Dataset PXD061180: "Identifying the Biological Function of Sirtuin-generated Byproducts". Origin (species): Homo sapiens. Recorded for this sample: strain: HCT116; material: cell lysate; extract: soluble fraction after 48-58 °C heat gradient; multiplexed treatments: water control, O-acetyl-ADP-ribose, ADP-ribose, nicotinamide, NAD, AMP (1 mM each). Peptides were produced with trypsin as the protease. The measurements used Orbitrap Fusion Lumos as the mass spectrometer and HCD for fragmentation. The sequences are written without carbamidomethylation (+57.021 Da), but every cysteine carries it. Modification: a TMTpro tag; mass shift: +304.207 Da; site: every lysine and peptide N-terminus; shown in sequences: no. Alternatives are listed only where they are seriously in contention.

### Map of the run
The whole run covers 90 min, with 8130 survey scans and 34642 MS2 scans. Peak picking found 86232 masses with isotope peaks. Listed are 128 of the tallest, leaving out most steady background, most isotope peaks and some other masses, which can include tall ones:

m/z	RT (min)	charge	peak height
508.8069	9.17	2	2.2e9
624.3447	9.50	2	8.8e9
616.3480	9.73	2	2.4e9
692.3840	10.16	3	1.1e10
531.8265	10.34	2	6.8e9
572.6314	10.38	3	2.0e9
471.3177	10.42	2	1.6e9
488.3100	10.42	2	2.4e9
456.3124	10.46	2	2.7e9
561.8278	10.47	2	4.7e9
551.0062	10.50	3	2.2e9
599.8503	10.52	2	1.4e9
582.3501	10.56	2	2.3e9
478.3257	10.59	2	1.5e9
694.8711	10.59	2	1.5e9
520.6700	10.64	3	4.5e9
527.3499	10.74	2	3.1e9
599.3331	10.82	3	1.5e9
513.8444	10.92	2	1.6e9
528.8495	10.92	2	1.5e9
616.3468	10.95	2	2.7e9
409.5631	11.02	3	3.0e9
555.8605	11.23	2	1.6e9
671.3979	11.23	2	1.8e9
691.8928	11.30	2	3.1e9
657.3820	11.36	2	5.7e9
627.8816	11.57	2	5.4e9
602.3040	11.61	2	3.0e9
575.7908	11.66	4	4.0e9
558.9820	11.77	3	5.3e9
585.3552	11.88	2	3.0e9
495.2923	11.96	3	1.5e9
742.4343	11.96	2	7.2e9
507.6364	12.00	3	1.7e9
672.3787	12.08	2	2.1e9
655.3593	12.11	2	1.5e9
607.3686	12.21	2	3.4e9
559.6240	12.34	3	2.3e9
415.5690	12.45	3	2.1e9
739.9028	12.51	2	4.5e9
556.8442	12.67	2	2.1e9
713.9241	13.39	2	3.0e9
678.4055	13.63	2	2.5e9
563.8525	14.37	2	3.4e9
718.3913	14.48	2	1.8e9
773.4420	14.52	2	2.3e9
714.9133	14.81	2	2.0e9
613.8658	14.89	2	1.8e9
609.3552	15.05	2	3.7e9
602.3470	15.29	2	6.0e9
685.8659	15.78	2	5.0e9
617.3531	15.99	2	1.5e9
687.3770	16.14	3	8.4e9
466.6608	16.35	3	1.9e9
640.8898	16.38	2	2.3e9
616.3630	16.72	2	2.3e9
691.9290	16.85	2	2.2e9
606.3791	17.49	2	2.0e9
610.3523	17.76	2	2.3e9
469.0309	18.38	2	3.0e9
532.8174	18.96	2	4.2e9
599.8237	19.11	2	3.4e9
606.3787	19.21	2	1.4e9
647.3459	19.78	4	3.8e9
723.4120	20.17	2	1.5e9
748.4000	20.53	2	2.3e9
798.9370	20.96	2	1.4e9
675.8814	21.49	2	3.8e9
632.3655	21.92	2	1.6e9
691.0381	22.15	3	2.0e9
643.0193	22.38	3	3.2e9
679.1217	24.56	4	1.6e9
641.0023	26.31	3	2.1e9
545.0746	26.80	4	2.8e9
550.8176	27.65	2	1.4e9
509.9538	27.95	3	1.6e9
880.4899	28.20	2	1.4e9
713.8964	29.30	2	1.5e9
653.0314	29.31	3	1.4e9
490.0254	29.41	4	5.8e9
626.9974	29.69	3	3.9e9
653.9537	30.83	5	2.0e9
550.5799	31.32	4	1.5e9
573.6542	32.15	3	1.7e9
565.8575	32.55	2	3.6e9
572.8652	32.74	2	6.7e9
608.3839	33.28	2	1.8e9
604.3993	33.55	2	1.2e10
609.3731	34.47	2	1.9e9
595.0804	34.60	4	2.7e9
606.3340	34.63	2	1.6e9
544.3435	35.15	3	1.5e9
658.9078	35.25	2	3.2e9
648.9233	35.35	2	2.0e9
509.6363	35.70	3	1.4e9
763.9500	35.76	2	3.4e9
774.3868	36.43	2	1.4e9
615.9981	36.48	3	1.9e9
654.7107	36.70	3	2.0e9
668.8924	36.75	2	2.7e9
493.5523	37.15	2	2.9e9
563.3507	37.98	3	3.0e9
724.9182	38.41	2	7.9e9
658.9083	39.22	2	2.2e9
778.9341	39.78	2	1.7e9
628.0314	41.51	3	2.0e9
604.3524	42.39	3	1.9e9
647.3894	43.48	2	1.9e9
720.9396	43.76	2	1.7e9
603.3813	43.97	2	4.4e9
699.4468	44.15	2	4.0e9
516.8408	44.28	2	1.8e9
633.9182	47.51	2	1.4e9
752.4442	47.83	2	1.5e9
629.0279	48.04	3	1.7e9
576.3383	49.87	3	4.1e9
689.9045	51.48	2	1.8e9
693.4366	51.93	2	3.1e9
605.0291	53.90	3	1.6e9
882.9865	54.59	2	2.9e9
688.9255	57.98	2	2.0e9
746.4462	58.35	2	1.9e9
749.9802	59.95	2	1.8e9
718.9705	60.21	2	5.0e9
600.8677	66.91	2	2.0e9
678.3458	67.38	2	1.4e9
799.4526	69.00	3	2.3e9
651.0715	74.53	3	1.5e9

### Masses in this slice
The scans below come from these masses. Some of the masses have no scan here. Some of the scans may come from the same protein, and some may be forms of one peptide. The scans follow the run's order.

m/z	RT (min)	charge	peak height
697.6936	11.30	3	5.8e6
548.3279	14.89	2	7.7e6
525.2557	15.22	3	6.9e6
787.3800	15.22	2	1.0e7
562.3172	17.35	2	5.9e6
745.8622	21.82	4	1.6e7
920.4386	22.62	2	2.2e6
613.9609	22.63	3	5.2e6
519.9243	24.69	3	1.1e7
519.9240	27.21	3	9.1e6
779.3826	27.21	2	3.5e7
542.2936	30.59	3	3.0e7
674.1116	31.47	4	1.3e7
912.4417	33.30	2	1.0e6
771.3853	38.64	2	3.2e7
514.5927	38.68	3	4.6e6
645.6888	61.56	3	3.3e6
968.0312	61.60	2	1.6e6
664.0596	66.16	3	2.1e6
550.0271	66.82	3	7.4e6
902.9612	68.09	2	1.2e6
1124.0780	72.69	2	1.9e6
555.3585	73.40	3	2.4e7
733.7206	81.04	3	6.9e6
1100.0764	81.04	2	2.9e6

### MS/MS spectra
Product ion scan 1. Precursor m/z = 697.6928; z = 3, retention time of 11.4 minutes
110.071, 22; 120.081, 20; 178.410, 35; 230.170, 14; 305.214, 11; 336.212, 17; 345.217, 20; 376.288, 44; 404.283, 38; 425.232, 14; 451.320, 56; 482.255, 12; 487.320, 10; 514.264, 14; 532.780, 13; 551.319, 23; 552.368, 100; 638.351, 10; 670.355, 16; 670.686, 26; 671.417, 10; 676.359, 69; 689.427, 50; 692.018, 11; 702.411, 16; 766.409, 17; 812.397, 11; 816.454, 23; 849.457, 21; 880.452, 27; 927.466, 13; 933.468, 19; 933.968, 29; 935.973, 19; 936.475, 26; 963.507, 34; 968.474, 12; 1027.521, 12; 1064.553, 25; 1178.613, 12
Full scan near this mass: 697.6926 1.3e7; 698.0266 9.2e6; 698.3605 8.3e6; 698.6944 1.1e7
ID: VM(ox)SQNFTNCHTK
Assignment confidence: 99%
Source protein: Ras GTPase-activating protein-binding protein 1 (G3BP1, Q13283)
Identified fragments:
110.071, 22 "immonium H"; 120.081, 20 "immonium F"; 178.410, 35 "none"; 230.170, 14 "none"; 305.214, 11 "whole tag"; 336.212, 17 "y3-H2O++"; 345.217, 20 "y3++"; 376.288, 44 "a1"; 404.283, 38 "b1"; 425.232, 14 "y4++"; 451.320, 56 "y1"; 482.255, 12 "y5++"; 487.320, 10 "b2-CH4SO"; 514.264, 14 "none"; 532.780, 13 "y6++"; 551.319, 23 "b2"; 552.368, 100 "y2"; 638.351, 10 "b3"; 670.355, 16 "none"; 670.686, 26 "none"; 671.417, 10 "y3-H2O"; 676.359, 69 "parent-CH4SO+++"; 689.427, 50 "y3"; 692.018, 11 "parent-NH3+++"; 702.411, 16 "b4-CH4SO"; 766.409, 17 "b4"; 812.397, 11 "none"; 816.454, 23 "b5-CH4SO"; 849.457, 21 "y4"; 880.452, 27 "b5"; 927.466, 13 "none"; 933.468, 19 "none"; 933.968, 29 "none"; 935.973, 19 "none"; 936.475, 26 "none"; 963.507, 34 "y5"; 968.474, 12 "none"; 1027.521, 12 "b6"; 1064.553, 25 "y6"; 1178.613, 12 "b8-CH4SO"

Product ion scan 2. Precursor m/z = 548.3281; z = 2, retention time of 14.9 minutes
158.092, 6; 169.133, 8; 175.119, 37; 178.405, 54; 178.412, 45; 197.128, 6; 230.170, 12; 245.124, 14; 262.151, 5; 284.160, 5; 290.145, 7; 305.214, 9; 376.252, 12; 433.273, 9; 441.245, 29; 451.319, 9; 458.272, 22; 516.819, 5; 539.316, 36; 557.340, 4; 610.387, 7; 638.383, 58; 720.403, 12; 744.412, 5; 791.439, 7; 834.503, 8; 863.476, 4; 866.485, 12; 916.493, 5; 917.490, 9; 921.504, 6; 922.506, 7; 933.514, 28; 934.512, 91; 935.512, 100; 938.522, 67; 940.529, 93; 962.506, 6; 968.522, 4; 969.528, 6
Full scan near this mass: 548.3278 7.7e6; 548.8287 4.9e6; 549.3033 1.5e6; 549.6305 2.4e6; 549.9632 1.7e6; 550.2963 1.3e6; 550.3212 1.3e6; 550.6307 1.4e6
ID: AYVPVSR
Assignment confidence: 98%
Source protein: Ribose-5-phosphate isomerase (RPIA, P49247)
Identified fragments:
158.092, 6 "y1-NH3"; 169.133, 8 "none"; 175.119, 37 "y1"; 178.405, 54 "none"; 178.412, 45 "none"; 197.128, 6 "none"; 230.170, 12 "none"; 245.124, 14 "y2-NH3"; 262.151, 5 "y2"; 284.160, 5 "int PVS"; 290.145, 7 "none"; 305.214, 9 "whole tag"; 376.252, 12 "b1"; 433.273, 9 "none"; 441.245, 29 "y4-NH3"; 451.319, 9 "none"; 458.272, 22 "y4"; 516.819, 5 "none"; 539.316, 36 "b2"; 557.340, 4 "y5"; 610.387, 7 "a3"; 638.383, 58 "b3"; 720.403, 12 "y6"; 744.412, 5 "none"; 791.439, 7 "none"; 834.503, 8 "b5"; 863.476, 4 "none"; 866.485, 12 "none"; 916.493, 5 "none"; 917.490, 9 "none"; 921.504, 6 "none"; 922.506, 7 "none"; 933.514, 28 "none"; 934.512, 91 "none"; 935.512, 100 "none"; 938.522, 67 "none"; 940.529, 93 "none"; 962.506, 6 "none"; 968.522, 4 "none"; 969.528, 6 "none"

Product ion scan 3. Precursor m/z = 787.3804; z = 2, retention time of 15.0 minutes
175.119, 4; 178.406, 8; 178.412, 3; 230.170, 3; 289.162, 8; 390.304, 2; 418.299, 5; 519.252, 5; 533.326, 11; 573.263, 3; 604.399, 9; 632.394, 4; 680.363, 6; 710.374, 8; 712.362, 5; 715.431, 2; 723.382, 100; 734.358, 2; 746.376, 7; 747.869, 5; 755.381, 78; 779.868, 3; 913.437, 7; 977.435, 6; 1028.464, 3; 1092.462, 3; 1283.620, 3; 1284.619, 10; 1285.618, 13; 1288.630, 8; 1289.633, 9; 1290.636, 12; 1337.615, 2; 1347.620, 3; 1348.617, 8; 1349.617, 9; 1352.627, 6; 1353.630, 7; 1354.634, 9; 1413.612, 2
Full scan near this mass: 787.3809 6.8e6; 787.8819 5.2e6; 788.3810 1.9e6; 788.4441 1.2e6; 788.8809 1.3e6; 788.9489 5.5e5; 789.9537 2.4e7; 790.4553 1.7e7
ID: LDVM(ox)M(ox)ETENR
Assignment confidence: 99%
Source protein: Lysosomal alpha-glucosidase (GAA, P10253)
Identified fragments:
175.119, 4 "y1"; 178.406, 8 "none"; 178.412, 3 "none"; 230.170, 3 "none"; 289.162, 8 "y2"; 390.304, 2 "a1"; 418.299, 5 "b1"; 519.252, 5 "y4"; 533.326, 11 "b2"; 573.263, 3 "none"; 604.399, 9 "a3"; 632.394, 4 "b3"; 680.363, 6 "none"; 710.374, 8 "none"; 712.362, 5 "none"; 715.431, 2 "b4-CH4SO"; 723.382, 100 "none"; 734.358, 2 "none"; 746.376, 7 "none"; 747.869, 5 "none"; 755.381, 78 "parent-CH4SO++"; 779.868, 3 "none"; 913.437, 7 "none"; 977.435, 6 "y8-CH4SO"; 1028.464, 3 "none"; 1092.462, 3 "y9-CH4SO"; 1283.620, 3 "none"; 1284.619, 10 "none"; 1285.618, 13 "none"; 1288.630, 8 "none"; 1289.633, 9 "none"; 1290.636, 12 "none"; 1337.615, 2 "none"; 1347.620, 3 "none"; 1348.617, 8 "none"; 1349.617, 9 "none"; 1352.627, 6 "none"; 1353.630, 7 "none"; 1354.634, 9 "none"; 1413.612, 2 "none"

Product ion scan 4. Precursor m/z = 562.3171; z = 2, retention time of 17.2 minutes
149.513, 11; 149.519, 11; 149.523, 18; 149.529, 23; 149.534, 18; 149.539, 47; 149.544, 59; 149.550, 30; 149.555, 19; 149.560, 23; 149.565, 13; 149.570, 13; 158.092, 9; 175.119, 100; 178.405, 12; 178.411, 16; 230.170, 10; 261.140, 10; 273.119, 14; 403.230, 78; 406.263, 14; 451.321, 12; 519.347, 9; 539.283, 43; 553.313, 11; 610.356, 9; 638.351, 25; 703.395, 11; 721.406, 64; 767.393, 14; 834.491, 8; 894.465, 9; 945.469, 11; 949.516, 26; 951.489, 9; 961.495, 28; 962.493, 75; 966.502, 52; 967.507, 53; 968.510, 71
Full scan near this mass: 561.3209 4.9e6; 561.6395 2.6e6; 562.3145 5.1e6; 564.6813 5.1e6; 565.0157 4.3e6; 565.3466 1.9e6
ID: TLSDLDR
Assignment confidence: 98%
Source protein: Ribose-5-phosphate isomerase (RPIA, P49247)
Identified fragments:
149.513, 11 "none"; 149.519, 11 "none"; 149.523, 18 "none"; 149.529, 23 "none"; 149.534, 18 "none"; 149.539, 47 "none"; 149.544, 59 "none"; 149.550, 30 "none"; 149.555, 19 "none"; 149.560, 23 "none"; 149.565, 13 "none"; 149.570, 13 "none"; 158.092, 9 "y1-NH3"; 175.119, 100 "y1"; 178.405, 12 "none"; 178.411, 16 "none"; 230.170, 10 "none"; 261.140, 10 "none"; 273.119, 14 "y2-NH3"; 403.230, 78 "y3"; 406.263, 14 "b1"; 451.321, 12 "none"; 519.347, 9 "b2"; 539.283, 43 "none"; 553.313, 11 "parent-H2O++"; 610.356, 9 "none"; 638.351, 25 "none"; 703.395, 11 "b4-H2O"; 721.406, 64 "b4"; 767.393, 14 "none"; 834.491, 8 "b5"; 894.465, 9 "none"; 945.469, 11 "none"; 949.516, 26 "b6"; 951.489, 9 "none"; 961.495, 28 "none"; 962.493, 75 "none"; 966.502, 52 "none"; 967.507, 53 "none"; 968.510, 71 "none"

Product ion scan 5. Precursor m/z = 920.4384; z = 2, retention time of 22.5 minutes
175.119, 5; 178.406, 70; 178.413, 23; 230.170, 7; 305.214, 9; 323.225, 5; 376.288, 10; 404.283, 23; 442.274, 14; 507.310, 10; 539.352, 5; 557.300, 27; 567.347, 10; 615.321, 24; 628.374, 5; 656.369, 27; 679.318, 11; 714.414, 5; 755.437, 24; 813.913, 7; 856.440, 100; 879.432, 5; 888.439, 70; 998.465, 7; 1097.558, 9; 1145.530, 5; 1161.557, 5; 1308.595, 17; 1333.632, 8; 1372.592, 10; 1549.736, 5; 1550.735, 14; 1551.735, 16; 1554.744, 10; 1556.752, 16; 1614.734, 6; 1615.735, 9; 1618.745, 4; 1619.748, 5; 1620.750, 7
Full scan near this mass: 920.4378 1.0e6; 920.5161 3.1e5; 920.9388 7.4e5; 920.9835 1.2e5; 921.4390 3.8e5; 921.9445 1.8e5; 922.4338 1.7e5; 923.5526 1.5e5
ID: VYFGM(ox)QDGSVNM(ox)R
Assignment confidence: 90%
Source protein: Ribose-5-phosphate isomerase (RPIA, P49247)
Identified fragments:
175.119, 5 "y1"; 178.406, 70 "none"; 178.413, 23 "none"; 230.170, 7 "none"; 305.214, 9 "whole tag"; 323.225, 5 "none"; 376.288, 10 "a1"; 404.283, 23 "b1"; 442.274, 14 "none"; 507.310, 10 "none"; 539.352, 5 "a2"; 557.300, 27 "none"; 567.347, 10 "b2"; 615.321, 24 "y6-CH4SO"; 628.374, 5 "none"; 656.369, 27 "none"; 679.318, 11 "y6"; 714.414, 5 "b3"; 755.437, 24 "none"; 813.913, 7 "none"; 856.440, 100 "none"; 879.432, 5 "none"; 888.439, 70 "parent-CH4SO++"; 998.465, 7 "none"; 1097.558, 9 "b7-CH4SO"; 1145.530, 5 "none"; 1161.557, 5 "b7"; 1308.595, 17 "none"; 1333.632, 8 "none"; 1372.592, 10 "y12-CH4SO"; 1549.736, 5 "none"; 1550.735, 14 "none"; 1551.735, 16 "none"; 1554.744, 10 "none"; 1556.752, 16 "none"; 1614.734, 6 "none"; 1615.735, 9 "none"; 1618.745, 4 "none"; 1619.748, 5 "none"; 1620.750, 7 "none"

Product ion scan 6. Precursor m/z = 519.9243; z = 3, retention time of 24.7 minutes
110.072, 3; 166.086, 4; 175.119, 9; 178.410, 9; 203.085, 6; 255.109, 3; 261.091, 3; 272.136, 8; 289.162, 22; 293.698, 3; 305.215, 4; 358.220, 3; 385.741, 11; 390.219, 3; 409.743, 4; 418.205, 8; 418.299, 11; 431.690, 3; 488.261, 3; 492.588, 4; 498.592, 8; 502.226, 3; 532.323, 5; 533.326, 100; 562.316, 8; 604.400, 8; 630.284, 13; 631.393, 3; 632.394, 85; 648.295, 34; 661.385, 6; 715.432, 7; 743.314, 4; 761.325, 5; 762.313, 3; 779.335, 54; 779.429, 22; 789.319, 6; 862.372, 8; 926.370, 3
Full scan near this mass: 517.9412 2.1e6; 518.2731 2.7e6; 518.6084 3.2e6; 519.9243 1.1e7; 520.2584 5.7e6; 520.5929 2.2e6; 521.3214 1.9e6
Against scan 3, the neutral mass is about 16.00 Da lighter. Shared peaks include that scan's b1, b2, b3, y1 and y2.
ID: LDVM(ox)METENR
Assignment confidence: 99%
Source protein: Lysosomal alpha-glucosidase (GAA, P10253)
Identified fragments:
110.072, 3 "none"; 166.086, 4 "none"; 175.119, 9 "y1"; 178.410, 9 "none"; 203.085, 6 "none"; 255.109, 3 "none"; 261.091, 3 "int ME"; 272.136, 8 "y2-NH3"; 289.162, 22 "y2"; 293.698, 3 "none"; 305.215, 4 "whole tag"; 358.220, 3 "none"; 385.741, 11 "none"; 390.219, 3 "none"; 409.743, 4 "none"; 418.205, 8 "y3"; 418.299, 11 "b1"; 431.690, 3 "none"; 488.261, 3 "none"; 492.588, 4 "none"; 498.592, 8 "parent-CH4SO+++"; 502.226, 3 "y4-NH3"; 532.323, 5 "none"; 533.326, 100 "b2"; 562.316, 8 "none"; 604.400, 8 "a3"; 630.284, 13 "y5-H2O"; 631.393, 3 "none"; 632.394, 85 "b3"; 648.295, 34 "y5"; 661.385, 6 "none"; 715.432, 7 "b4-CH4SO"; 743.314, 4 "none"; 761.325, 5 "y6-H2O"; 762.313, 3 "y6-NH3"; 779.335, 54 "y6"; 779.429, 22 "b4"; 789.319, 6 "none"; 862.372, 8 "y7-CH4SO"; 926.370, 3 "y7"

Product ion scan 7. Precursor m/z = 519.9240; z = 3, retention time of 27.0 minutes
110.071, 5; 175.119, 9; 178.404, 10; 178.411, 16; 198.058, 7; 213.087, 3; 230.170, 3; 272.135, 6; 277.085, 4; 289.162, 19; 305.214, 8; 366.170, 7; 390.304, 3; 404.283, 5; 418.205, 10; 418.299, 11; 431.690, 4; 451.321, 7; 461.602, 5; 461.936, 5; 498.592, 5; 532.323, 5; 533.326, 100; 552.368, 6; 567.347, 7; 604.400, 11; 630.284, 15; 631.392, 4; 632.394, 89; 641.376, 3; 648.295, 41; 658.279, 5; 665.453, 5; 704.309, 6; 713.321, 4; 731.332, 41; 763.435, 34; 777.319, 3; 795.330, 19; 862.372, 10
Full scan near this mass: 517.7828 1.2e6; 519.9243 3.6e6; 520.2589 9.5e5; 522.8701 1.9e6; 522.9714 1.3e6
The same precursor as scan 6, but 2 min later. A modification may sit on another residue here, which would move the fragments between the two sites. Recurring here: scan 6's b1, b2, b3, y1, y2, y3 and y5.
ID: LDVMM(ox)ETENR
Assignment confidence: 99%
Source protein: Lysosomal alpha-glucosidase (GAA, P10253)
Identified fragments:
110.071, 5 "none"; 175.119, 9 "y1"; 178.404, 10 "none"; 178.411, 16 "none"; 198.058, 7 "none"; 213.087, 3 "none"; 230.170, 3 "none"; 272.135, 6 "y2-NH3"; 277.085, 4 "int M(ox)E"; 289.162, 19 "y2"; 305.214, 8 "whole tag"; 366.170, 7 "none"; 390.304, 3 "a1"; 404.283, 5 "none"; 418.205, 10 "y3"; 418.299, 11 "b1"; 431.690, 4 "none"; 451.321, 7 "none"; 461.602, 5 "none"; 461.936, 5 "none"; 498.592, 5 "parent-CH4SO+++"; 532.323, 5 "none"; 533.326, 100 "b2"; 552.368, 6 "none"; 567.347, 7 "none"; 604.400, 11 "a3"; 630.284, 15 "y5-H2O"; 631.392, 4 "none"; 632.394, 89 "b3"; 641.376, 3 "none"; 648.295, 41 "y5"; 658.279, 5 "none"; 665.453, 5 "none"; 704.309, 6 "none"; 713.321, 4 "none"; 731.332, 41 "y6-CH4SO"; 763.435, 34 "b4"; 777.319, 3 "y6-H2O"; 795.330, 19 "y6"; 862.372, 10 "y7-CH4SO"

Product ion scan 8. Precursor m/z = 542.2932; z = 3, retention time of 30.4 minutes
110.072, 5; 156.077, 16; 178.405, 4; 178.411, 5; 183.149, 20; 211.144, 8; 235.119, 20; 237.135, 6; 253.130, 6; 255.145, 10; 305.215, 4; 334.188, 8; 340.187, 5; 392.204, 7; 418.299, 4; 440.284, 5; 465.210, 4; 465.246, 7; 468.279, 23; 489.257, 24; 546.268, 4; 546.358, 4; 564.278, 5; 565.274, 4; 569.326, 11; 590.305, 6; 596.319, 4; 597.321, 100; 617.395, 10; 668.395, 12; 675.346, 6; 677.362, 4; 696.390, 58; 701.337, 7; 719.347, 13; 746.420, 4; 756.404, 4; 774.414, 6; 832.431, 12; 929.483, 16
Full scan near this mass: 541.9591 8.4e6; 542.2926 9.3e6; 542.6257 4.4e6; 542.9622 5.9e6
ID: YEVPLETPHVH
Assignment confidence: 99%
Source protein: Lysosomal alpha-glucosidase (GAA, P10253)
Identified fragments:
110.072, 5 "immonium H"; 156.077, 16 "y1"; 178.405, 4 "none"; 178.411, 5 "none"; 183.149, 20 "int PL-CO"; 211.144, 8 "int PL"; 235.119, 20 "int PH"; 237.135, 6 "y2-H2O"; 253.130, 6 "none"; 255.145, 10 "y2"; 305.215, 4 "whole tag"; 334.188, 8 "int PHV"; 340.187, 5 "int PLE"; 392.204, 7 "y3"; 418.299, 4 "none"; 440.284, 5 "a1"; 465.210, 4 "int ETPH"; 465.246, 7 "y8++"; 468.279, 23 "b1"; 489.257, 24 "y4"; 546.268, 4 "none"; 546.358, 4 "none"; 564.278, 5 "none"; 565.274, 4 "none"; 569.326, 11 "a2"; 590.305, 6 "y5"; 596.319, 4 "none"; 597.321, 100 "b2"; 617.395, 10 "none"; 668.395, 12 "a3"; 675.346, 6 "int PLETPH"; 677.362, 4 "none"; 696.390, 58 "b3"; 701.337, 7 "y6-H2O"; 719.347, 13 "y6"; 746.420, 4 "none"; 756.404, 4 "none"; 774.414, 6 "none"; 832.431, 12 "y7"; 929.483, 16 "y8"

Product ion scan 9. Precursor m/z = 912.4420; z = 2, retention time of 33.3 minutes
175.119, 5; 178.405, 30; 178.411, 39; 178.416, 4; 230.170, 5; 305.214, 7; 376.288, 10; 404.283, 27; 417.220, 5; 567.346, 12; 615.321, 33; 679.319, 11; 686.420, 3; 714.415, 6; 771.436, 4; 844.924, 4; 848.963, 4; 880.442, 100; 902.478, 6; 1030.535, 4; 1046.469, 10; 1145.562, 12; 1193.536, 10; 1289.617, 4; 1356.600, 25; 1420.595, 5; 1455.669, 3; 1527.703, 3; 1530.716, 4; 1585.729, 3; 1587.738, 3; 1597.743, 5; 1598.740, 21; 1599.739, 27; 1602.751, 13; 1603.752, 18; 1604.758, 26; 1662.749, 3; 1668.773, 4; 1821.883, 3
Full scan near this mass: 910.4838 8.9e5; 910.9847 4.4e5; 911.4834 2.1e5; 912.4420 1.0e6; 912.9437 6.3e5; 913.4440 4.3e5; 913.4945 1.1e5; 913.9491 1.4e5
Against scan 5, this peptide measures about 15.99 Da lighter. Recurring here: that scan's b1, b2, b3, y1 and y6. Shifted by that mass: scan 5's b7 to 1145.56.
ID: VYFGMQDGSVNM(ox)R
Assignment confidence: 99%
Source protein: Ribose-5-phosphate isomerase (RPIA, P49247)
Identified fragments:
175.119, 5 "y1"; 178.405, 30 "none"; 178.411, 39 "none"; 178.416, 4 "none"; 230.170, 5 "none"; 305.214, 7 "whole tag"; 376.288, 10 "a1"; 404.283, 27 "b1"; 417.220, 5 "none"; 567.346, 12 "b2"; 615.321, 33 "y6-CH4SO"; 679.319, 11 "y6"; 686.420, 3 "a3"; 714.415, 6 "b3"; 771.436, 4 "b4"; 844.924, 4 "none"; 848.963, 4 "none"; 880.442, 100 "parent-CH4SO++"; 902.478, 6 "b5"; 1030.535, 4 "b6"; 1046.469, 10 "y10-CH4SO"; 1145.562, 12 "b7"; 1193.536, 10 "y11-CH4SO"; 1289.617, 4 "b9"; 1356.600, 25 "y12-CH4SO"; 1420.595, 5 "y12"; 1455.669, 3 "none"; 1527.703, 3 "none"; 1530.716, 4 "none"; 1585.729, 3 "none"; 1587.738, 3 "none"; 1597.743, 5 "none"; 1598.740, 21 "none"; 1599.739, 27 "none"; 1602.751, 13 "none"; 1603.752, 18 "none"; 1604.758, 26 "none"; 1662.749, 3 "none"; 1668.773, 4 "none"; 1821.883, 3 "none"

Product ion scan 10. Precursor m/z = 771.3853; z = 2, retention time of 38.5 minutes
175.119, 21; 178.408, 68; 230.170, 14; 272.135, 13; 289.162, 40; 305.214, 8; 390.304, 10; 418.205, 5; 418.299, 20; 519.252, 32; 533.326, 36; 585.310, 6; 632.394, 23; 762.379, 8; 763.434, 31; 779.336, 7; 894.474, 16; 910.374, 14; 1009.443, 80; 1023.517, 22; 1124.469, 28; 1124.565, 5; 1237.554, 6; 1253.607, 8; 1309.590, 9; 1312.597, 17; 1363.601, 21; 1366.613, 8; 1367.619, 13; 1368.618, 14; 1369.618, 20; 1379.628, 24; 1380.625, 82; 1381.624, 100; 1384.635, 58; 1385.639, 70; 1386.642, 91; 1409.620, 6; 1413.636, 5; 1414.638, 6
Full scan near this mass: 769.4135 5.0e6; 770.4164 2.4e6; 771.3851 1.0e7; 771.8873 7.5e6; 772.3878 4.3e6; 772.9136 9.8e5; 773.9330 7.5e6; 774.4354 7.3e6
Compared with scan 7, this peptide measures about 15.99 Da lighter. Shared peaks include that scan's b1, b2, b3, b4, y1, y2 and y3. Moved by the same mass: that scan's y6 to 779.34.
ID: LDVMMETENR
Assignment confidence: 99%
Source protein: Lysosomal alpha-glucosidase (GAA, P10253)
Identified fragments:
175.119, 21 "y1"; 178.408, 68 "none"; 230.170, 14 "none"; 272.135, 13 "y2-NH3"; 289.162, 40 "y2"; 305.214, 8 "whole tag"; 390.304, 10 "a1"; 418.205, 5 "y3"; 418.299, 20 "b1"; 519.252, 32 "y4"; 533.326, 36 "b2"; 585.310, 6 "none"; 632.394, 23 "b3"; 762.379, 8 "parent-H2O++"; 763.434, 31 "b4"; 779.336, 7 "y6"; 894.474, 16 "b5"; 910.374, 14 "y7"; 1009.443, 80 "y8"; 1023.517, 22 "b6"; 1124.469, 28 "y9"; 1124.565, 5 "b7"; 1237.554, 6 "none"; 1253.607, 8 "b8"; 1309.590, 9 "none"; 1312.597, 17 "none"; 1363.601, 21 "none"; 1366.613, 8 "none"; 1367.619, 13 "none"; 1368.618, 14 "none"; 1369.618, 20 "none"; 1379.628, 24 "none"; 1380.625, 82 "none"; 1381.624, 100 "none"; 1384.635, 58 "none"; 1385.639, 70 "none"; 1386.642, 91 "none"; 1409.620, 6 "none"; 1413.636, 5 "none"; 1414.638, 6 "none"

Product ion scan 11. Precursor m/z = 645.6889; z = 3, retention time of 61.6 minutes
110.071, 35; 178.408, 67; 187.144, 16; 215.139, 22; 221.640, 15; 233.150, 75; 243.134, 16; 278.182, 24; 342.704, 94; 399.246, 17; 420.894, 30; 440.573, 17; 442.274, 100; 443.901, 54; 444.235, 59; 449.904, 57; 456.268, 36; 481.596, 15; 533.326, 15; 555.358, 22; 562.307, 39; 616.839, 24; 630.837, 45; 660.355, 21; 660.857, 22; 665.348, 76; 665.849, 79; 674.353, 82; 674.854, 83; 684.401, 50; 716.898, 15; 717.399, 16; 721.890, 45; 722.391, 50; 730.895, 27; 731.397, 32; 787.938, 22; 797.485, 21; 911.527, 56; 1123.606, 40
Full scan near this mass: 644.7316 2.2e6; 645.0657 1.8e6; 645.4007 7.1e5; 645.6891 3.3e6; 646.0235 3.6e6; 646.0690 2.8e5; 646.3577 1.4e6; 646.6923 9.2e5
ID: HLEINPDHSIIETL
Assignment confidence: 99%
Source protein: Heat shock protein HSP 90-alpha (HSP90AA1, P07900)
Identified fragments:
110.071, 35 "immonium H"; 178.408, 67 "none"; 187.144, 16 "none"; 215.139, 22 "y2-H2O"; 221.640, 15 "b1++"; 233.150, 75 "y2"; 243.134, 16 "int LE"; 278.182, 24 "b2++"; 342.704, 94 "b3++"; 399.246, 17 "b4++"; 420.894, 30 "none"; 440.573, 17 "none"; 442.274, 100 "b1"; 443.901, 54 "none"; 444.235, 59 "none"; 449.904, 57 "none"; 456.268, 36 "b5++"; 481.596, 15 "none"; 533.326, 15 "none"; 555.358, 22 "b2"; 562.307, 39 "b7++"; 616.839, 24 "none"; 630.837, 45 "b8++"; 660.355, 21 "none"; 660.857, 22 "none"; 665.348, 76 "b9-H2O++"; 665.849, 79 "b9-H2O++ M+1"; 674.353, 82 "b9++"; 674.854, 83 "b9++ M+1"; 684.401, 50 "b3"; 716.898, 15 "none"; 717.399, 16 "none"; 721.890, 45 "b10-H2O++"; 722.391, 50 "b10-H2O++ M+1"; 730.895, 27 "b10++"; 731.397, 32 "b10++ M+1"; 787.938, 22 "none"; 797.485, 21 "b4"; 911.527, 56 "b5"; 1123.606, 40 "b7"

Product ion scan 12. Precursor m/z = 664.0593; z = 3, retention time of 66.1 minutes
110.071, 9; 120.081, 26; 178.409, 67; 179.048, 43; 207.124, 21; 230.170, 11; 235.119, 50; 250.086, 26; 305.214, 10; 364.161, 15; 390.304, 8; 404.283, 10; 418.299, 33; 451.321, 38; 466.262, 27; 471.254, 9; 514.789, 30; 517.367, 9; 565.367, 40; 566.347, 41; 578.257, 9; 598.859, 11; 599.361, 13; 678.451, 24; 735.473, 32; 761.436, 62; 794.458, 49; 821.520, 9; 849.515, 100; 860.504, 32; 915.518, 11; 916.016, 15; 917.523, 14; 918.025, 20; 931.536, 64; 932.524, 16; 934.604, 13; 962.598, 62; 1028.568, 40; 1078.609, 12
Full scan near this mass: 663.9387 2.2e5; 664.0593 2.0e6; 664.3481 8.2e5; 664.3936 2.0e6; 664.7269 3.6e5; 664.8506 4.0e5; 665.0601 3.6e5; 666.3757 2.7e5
ID: LFIGNLPHEVDK
Assignment confidence: 99%
Source protein: Ras GTPase-activating protein-binding protein 1 (G3BP1, Q13283)
Identified fragments:
110.071, 9 "immonium H"; 120.081, 26 "immonium F"; 178.409, 67 "none"; 179.048, 43 "none"; 207.124, 21 "int PH-CO"; 230.170, 11 "none"; 235.119, 50 "int PH"; 250.086, 26 "none"; 305.214, 10 "whole tag"; 364.161, 15 "int PHE"; 390.304, 8 "a1"; 404.283, 10 "none"; 418.299, 33 "b1"; 451.321, 38 "y1"; 466.262, 27 "y5++"; 471.254, 9 "none"; 514.789, 30 "y6++"; 517.367, 9 "none"; 565.367, 40 "b2"; 566.347, 41 "y2"; 578.257, 9 "int PHEVD"; 598.859, 11 "b8++"; 599.361, 13 "b8++ M+1"; 678.451, 24 "b3"; 735.473, 32 "b4"; 761.436, 62 "none"; 794.458, 49 "y4"; 821.520, 9 "a5"; 849.515, 100 "b5"; 860.504, 32 "none"; 915.518, 11 "none"; 916.016, 15 "none"; 917.523, 14 "none"; 918.025, 20 "none"; 931.536, 64 "none"; 932.524, 16 "none"; 934.604, 13 "a6"; 962.598, 62 "b6"; 1028.568, 40 "y6"; 1078.609, 12 "none"

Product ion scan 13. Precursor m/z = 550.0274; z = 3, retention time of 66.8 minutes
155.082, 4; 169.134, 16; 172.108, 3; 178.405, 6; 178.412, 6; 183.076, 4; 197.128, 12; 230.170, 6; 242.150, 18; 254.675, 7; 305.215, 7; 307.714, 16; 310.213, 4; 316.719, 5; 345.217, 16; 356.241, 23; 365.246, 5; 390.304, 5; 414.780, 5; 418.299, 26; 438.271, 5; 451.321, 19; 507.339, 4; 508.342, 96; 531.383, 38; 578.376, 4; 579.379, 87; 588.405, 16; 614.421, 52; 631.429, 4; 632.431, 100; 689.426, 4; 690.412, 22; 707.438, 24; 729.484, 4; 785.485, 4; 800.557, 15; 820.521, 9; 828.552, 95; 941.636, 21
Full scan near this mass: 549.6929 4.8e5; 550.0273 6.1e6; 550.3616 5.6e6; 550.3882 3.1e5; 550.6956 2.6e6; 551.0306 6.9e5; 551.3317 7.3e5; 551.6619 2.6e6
ID: LITPVLQAGK
Assignment confidence: 99%
Source protein: Lysosomal alpha-glucosidase (GAA, P10253)
Identified fragments:
155.082, 4 "none"; 169.134, 16 "int PV-CO"; 172.108, 3 "none"; 178.405, 6 "none"; 178.412, 6 "none"; 183.076, 4 "none"; 197.128, 12 "int PV"; 230.170, 6 "none"; 242.150, 18 "int LQ"; 254.675, 7 "y2++"; 305.215, 7 "whole tag"; 307.714, 16 "none"; 310.213, 4 "int PVL"; 316.719, 5 "none"; 345.217, 16 "none"; 356.241, 23 "none"; 365.246, 5 "none"; 390.304, 5 "a1"; 414.780, 5 "none"; 418.299, 26 "b1"; 438.271, 5 "int PVLQ"; 451.321, 19 "y1"; 507.339, 4 "none"; 508.342, 96 "y2"; 531.383, 38 "b2"; 578.376, 4 "none"; 579.379, 87 "y3"; 588.405, 16 "none"; 614.421, 52 "b3-H2O"; 631.429, 4 "none"; 632.431, 100 "b3"; 689.426, 4 "y4-H2O"; 690.412, 22 "y4-NH3"; 707.438, 24 "y4"; 729.484, 4 "b4"; 785.485, 4 "none"; 800.557, 15 "a5"; 820.521, 9 "y5"; 828.552, 95 "b5"; 941.636, 21 "b6"

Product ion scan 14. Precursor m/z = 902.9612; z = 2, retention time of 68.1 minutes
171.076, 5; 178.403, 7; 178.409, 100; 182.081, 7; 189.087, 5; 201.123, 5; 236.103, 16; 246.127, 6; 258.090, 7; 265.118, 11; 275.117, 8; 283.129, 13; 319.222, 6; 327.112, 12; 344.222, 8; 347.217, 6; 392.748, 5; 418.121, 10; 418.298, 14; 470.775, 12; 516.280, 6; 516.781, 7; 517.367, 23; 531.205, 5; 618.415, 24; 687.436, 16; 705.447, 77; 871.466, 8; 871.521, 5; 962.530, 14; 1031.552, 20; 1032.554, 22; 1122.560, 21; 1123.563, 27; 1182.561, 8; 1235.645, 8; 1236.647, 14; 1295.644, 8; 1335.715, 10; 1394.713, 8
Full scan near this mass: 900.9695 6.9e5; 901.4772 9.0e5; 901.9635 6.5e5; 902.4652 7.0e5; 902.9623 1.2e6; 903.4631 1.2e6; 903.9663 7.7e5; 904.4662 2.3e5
ID: LVTSPCCIVTSTY
Assignment confidence: 99%
Source protein: Heat shock protein HSP 90-alpha (HSP90AA1, P07900)
Identified fragments:
171.076, 5 "none"; 178.403, 7 "none"; 178.409, 100 "none"; 182.081, 7 "y1"; 189.087, 5 "none"; 201.123, 5 "none"; 236.103, 16 "none"; 246.127, 6 "none"; 258.090, 7 "none"; 265.118, 11 "y2-H2O"; 275.117, 8 "none"; 283.129, 13 "y2"; 319.222, 6 "none"; 327.112, 12 "none"; 344.222, 8 "none"; 347.217, 6 "none"; 392.748, 5 "none"; 418.121, 10 "int PCC"; 418.298, 14 "b1"; 470.775, 12 "none"; 516.280, 6 "none"; 516.781, 7 "none"; 517.367, 23 "b2"; 531.205, 5 "int PCCI"; 618.415, 24 "b3"; 687.436, 16 "b4-H2O"; 705.447, 77 "b4"; 871.466, 8 "none"; 871.521, 5 "none"; 962.530, 14 "b6"; 1031.552, 20 "none"; 1032.554, 22 "none"; 1122.560, 21 "b7"; 1123.563, 27 "b7 M+1"; 1182.561, 8 "none"; 1235.645, 8 "b8"; 1236.647, 14 "none"; 1295.644, 8 "none"; 1335.715, 10 "none"; 1394.713, 8 "none"

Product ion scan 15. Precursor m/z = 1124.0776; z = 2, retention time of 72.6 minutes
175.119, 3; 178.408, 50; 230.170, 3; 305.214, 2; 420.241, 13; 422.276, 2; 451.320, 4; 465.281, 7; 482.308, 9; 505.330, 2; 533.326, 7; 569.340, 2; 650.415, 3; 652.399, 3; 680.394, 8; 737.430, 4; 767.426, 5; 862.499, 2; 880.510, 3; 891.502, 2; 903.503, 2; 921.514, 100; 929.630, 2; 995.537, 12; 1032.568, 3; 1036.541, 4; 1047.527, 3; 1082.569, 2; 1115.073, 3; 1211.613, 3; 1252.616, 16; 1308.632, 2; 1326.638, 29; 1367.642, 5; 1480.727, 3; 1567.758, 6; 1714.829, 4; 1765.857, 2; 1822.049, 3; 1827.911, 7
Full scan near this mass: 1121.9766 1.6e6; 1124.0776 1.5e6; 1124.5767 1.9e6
ID: DLFSLDSEDPSPASPPLR
Assignment confidence: 99%
Source protein: PAXIP1-associated glutamate-rich protein 1 (PAGR1, Q9BTK6)
Identified fragments:
175.119, 3 "y1"; 178.408, 50 "none"; 230.170, 3 "none"; 305.214, 2 "whole tag"; 420.241, 13 "b1"; 422.276, 2 "none"; 451.320, 4 "none"; 465.281, 7 "y4-NH3"; 482.308, 9 "y4"; 505.330, 2 "a2"; 533.326, 7 "b2"; 569.340, 2 "y5"; 650.415, 3 "none"; 652.399, 3 "a3"; 680.394, 8 "b3"; 737.430, 4 "y7"; 767.426, 5 "b4"; 862.499, 2 "b5-H2O"; 880.510, 3 "b5"; 891.502, 2 "none"; 903.503, 2 "y9-H2O"; 921.514, 100 "y9"; 929.630, 2 "none"; 995.537, 12 "b6"; 1032.568, 3 "none"; 1036.541, 4 "y10"; 1047.527, 3 "none"; 1082.569, 2 "b7"; 1115.073, 3 "parent-H2O++"; 1211.613, 3 "b8"; 1252.616, 16 "y12"; 1308.632, 2 "b9-H2O"; 1326.638, 29 "b9"; 1367.642, 5 "y13"; 1480.727, 3 "y14"; 1567.758, 6 "y15"; 1714.829, 4 "y16"; 1765.857, 2 "b14"; 1822.049, 3 "none"; 1827.911, 7 "y17"

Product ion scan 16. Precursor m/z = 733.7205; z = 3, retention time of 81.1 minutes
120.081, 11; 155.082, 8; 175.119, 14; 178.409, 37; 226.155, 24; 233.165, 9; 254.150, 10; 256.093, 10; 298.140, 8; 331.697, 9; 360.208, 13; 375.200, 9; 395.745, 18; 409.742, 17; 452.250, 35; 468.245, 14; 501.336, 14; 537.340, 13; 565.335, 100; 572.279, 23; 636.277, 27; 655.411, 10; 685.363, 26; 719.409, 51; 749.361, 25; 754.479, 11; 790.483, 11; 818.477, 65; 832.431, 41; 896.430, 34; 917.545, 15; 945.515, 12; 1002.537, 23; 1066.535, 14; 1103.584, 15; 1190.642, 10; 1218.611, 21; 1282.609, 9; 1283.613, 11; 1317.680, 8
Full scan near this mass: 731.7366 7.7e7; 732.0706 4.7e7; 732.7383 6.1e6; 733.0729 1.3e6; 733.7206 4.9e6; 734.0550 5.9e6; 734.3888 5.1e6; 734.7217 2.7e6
ID: M(ox)IPGVVDTGLFINM(ox)AER
Assignment confidence: 99%
Source protein: Ribose-5-phosphate isomerase (RPIA, P49247)
Identified fragments:
120.081, 11 "immonium F"; 155.082, 8 "int PG"; 175.119, 14 "y1"; 178.409, 37 "none"; 226.155, 24 "none"; 233.165, 9 "none"; 254.150, 10 "int PGV"; 256.093, 10 "none"; 298.140, 8 "none"; 331.697, 9 "none"; 360.208, 13 "none"; 375.200, 9 "y3"; 395.745, 18 "none"; 409.742, 17 "none"; 452.250, 35 "b1"; 468.245, 14 "int PGVVD"; 501.336, 14 "b2-CH4SO"; 537.340, 13 "a2"; 565.335, 100 "b2"; 572.279, 23 "y5-CH4SO"; 636.277, 27 "y5"; 655.411, 10 "b4-CH4SO"; 685.363, 26 "y6-CH4SO"; 719.409, 51 "b4"; 749.361, 25 "y6"; 754.479, 11 "b5-CH4SO"; 790.483, 11 "a5"; 818.477, 65 "b5"; 832.431, 41 "y7-CH4SO"; 896.430, 34 "y7"; 917.545, 15 "b6"; 945.515, 12 "y8-CH4SO"; 1002.537, 23 "y9-CH4SO"; 1066.535, 14 "y9"; 1103.584, 15 "y10-CH4SO"; 1190.642, 10 "b9"; 1218.611, 21 "y11-CH4SO"; 1282.609, 9 "y11"; 1283.613, 11 "y11 M+1"; 1317.680, 8 "y12-CH4SO"

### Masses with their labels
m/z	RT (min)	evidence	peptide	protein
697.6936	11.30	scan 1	VM(ox)SQNFTNCHTK	G3BP1
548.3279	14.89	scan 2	AYVPVSR	RPIA
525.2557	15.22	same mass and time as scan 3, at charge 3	LDVM(ox)M(ox)ETENR	GAA
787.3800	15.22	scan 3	LDVM(ox)M(ox)ETENR	GAA
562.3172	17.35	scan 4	TLSDLDR	RPIA
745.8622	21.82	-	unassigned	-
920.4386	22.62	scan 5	VYFGM(ox)QDGSVNM(ox)R	RPIA
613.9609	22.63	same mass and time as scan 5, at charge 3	VYFGM(ox)QDGSVNM(ox)R	RPIA
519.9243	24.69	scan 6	LDVM(ox)METENR	GAA
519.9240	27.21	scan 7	LDVMM(ox)ETENR	GAA
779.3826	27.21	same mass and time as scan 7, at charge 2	LDVMM(ox)ETENR	GAA
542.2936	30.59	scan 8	YEVPLETPHVH	GAA
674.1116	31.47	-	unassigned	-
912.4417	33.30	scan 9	VYFGMQDGSVNM(ox)R	RPIA
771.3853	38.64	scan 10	LDVMMETENR	GAA
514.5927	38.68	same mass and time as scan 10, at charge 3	LDVMMETENR	GAA
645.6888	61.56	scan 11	HLEINPDHSIIETL	HSP90AA1
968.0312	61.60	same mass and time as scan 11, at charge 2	HLEINPDHSIIETL	HSP90AA1
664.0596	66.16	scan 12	LFIGNLPHEVDK	G3BP1
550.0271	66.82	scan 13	LITPVLQAGK	GAA
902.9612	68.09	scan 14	LVTSPCCIVTSTY	HSP90AA1
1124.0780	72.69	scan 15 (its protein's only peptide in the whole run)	DLFSLDSEDPSPASPPLR	PAGR1 (rests on one peptide)
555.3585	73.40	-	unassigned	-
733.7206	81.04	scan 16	M(ox)IPGVVDTGLFINM(ox)AER	RPIA
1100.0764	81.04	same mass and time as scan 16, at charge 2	M(ox)IPGVVDTGLFINM(ox)AER	RPIA

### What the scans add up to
- Scans 1 and 12: 2 peptides of Ras GTPase-activating protein-binding protein 1 (G3BP1, Q13283). These scans cover residues 65-76 and 342-353 of its 466 residues.
- Scans 2, 4, 5, 9 and 16: 4 peptides of Ribose-5-phosphate isomerase (RPIA, P49247). These scans cover residues 145-151, 221-227 and 277-306 of its 311 residues.
- Scans 3, 6, 7, 8, 10 and 13: 3 peptides of Lysosomal alpha-glucosidase (GAA, P10253). These scans cover residues 169-178, 191-201 and 751-760 of its 952 residues.
- Scans 11 and 14: 2 peptides of Heat shock protein HSP 90-alpha (HSP90AA1, P07900). These scans cover residues 592-604 and 633-646 of its 732 residues.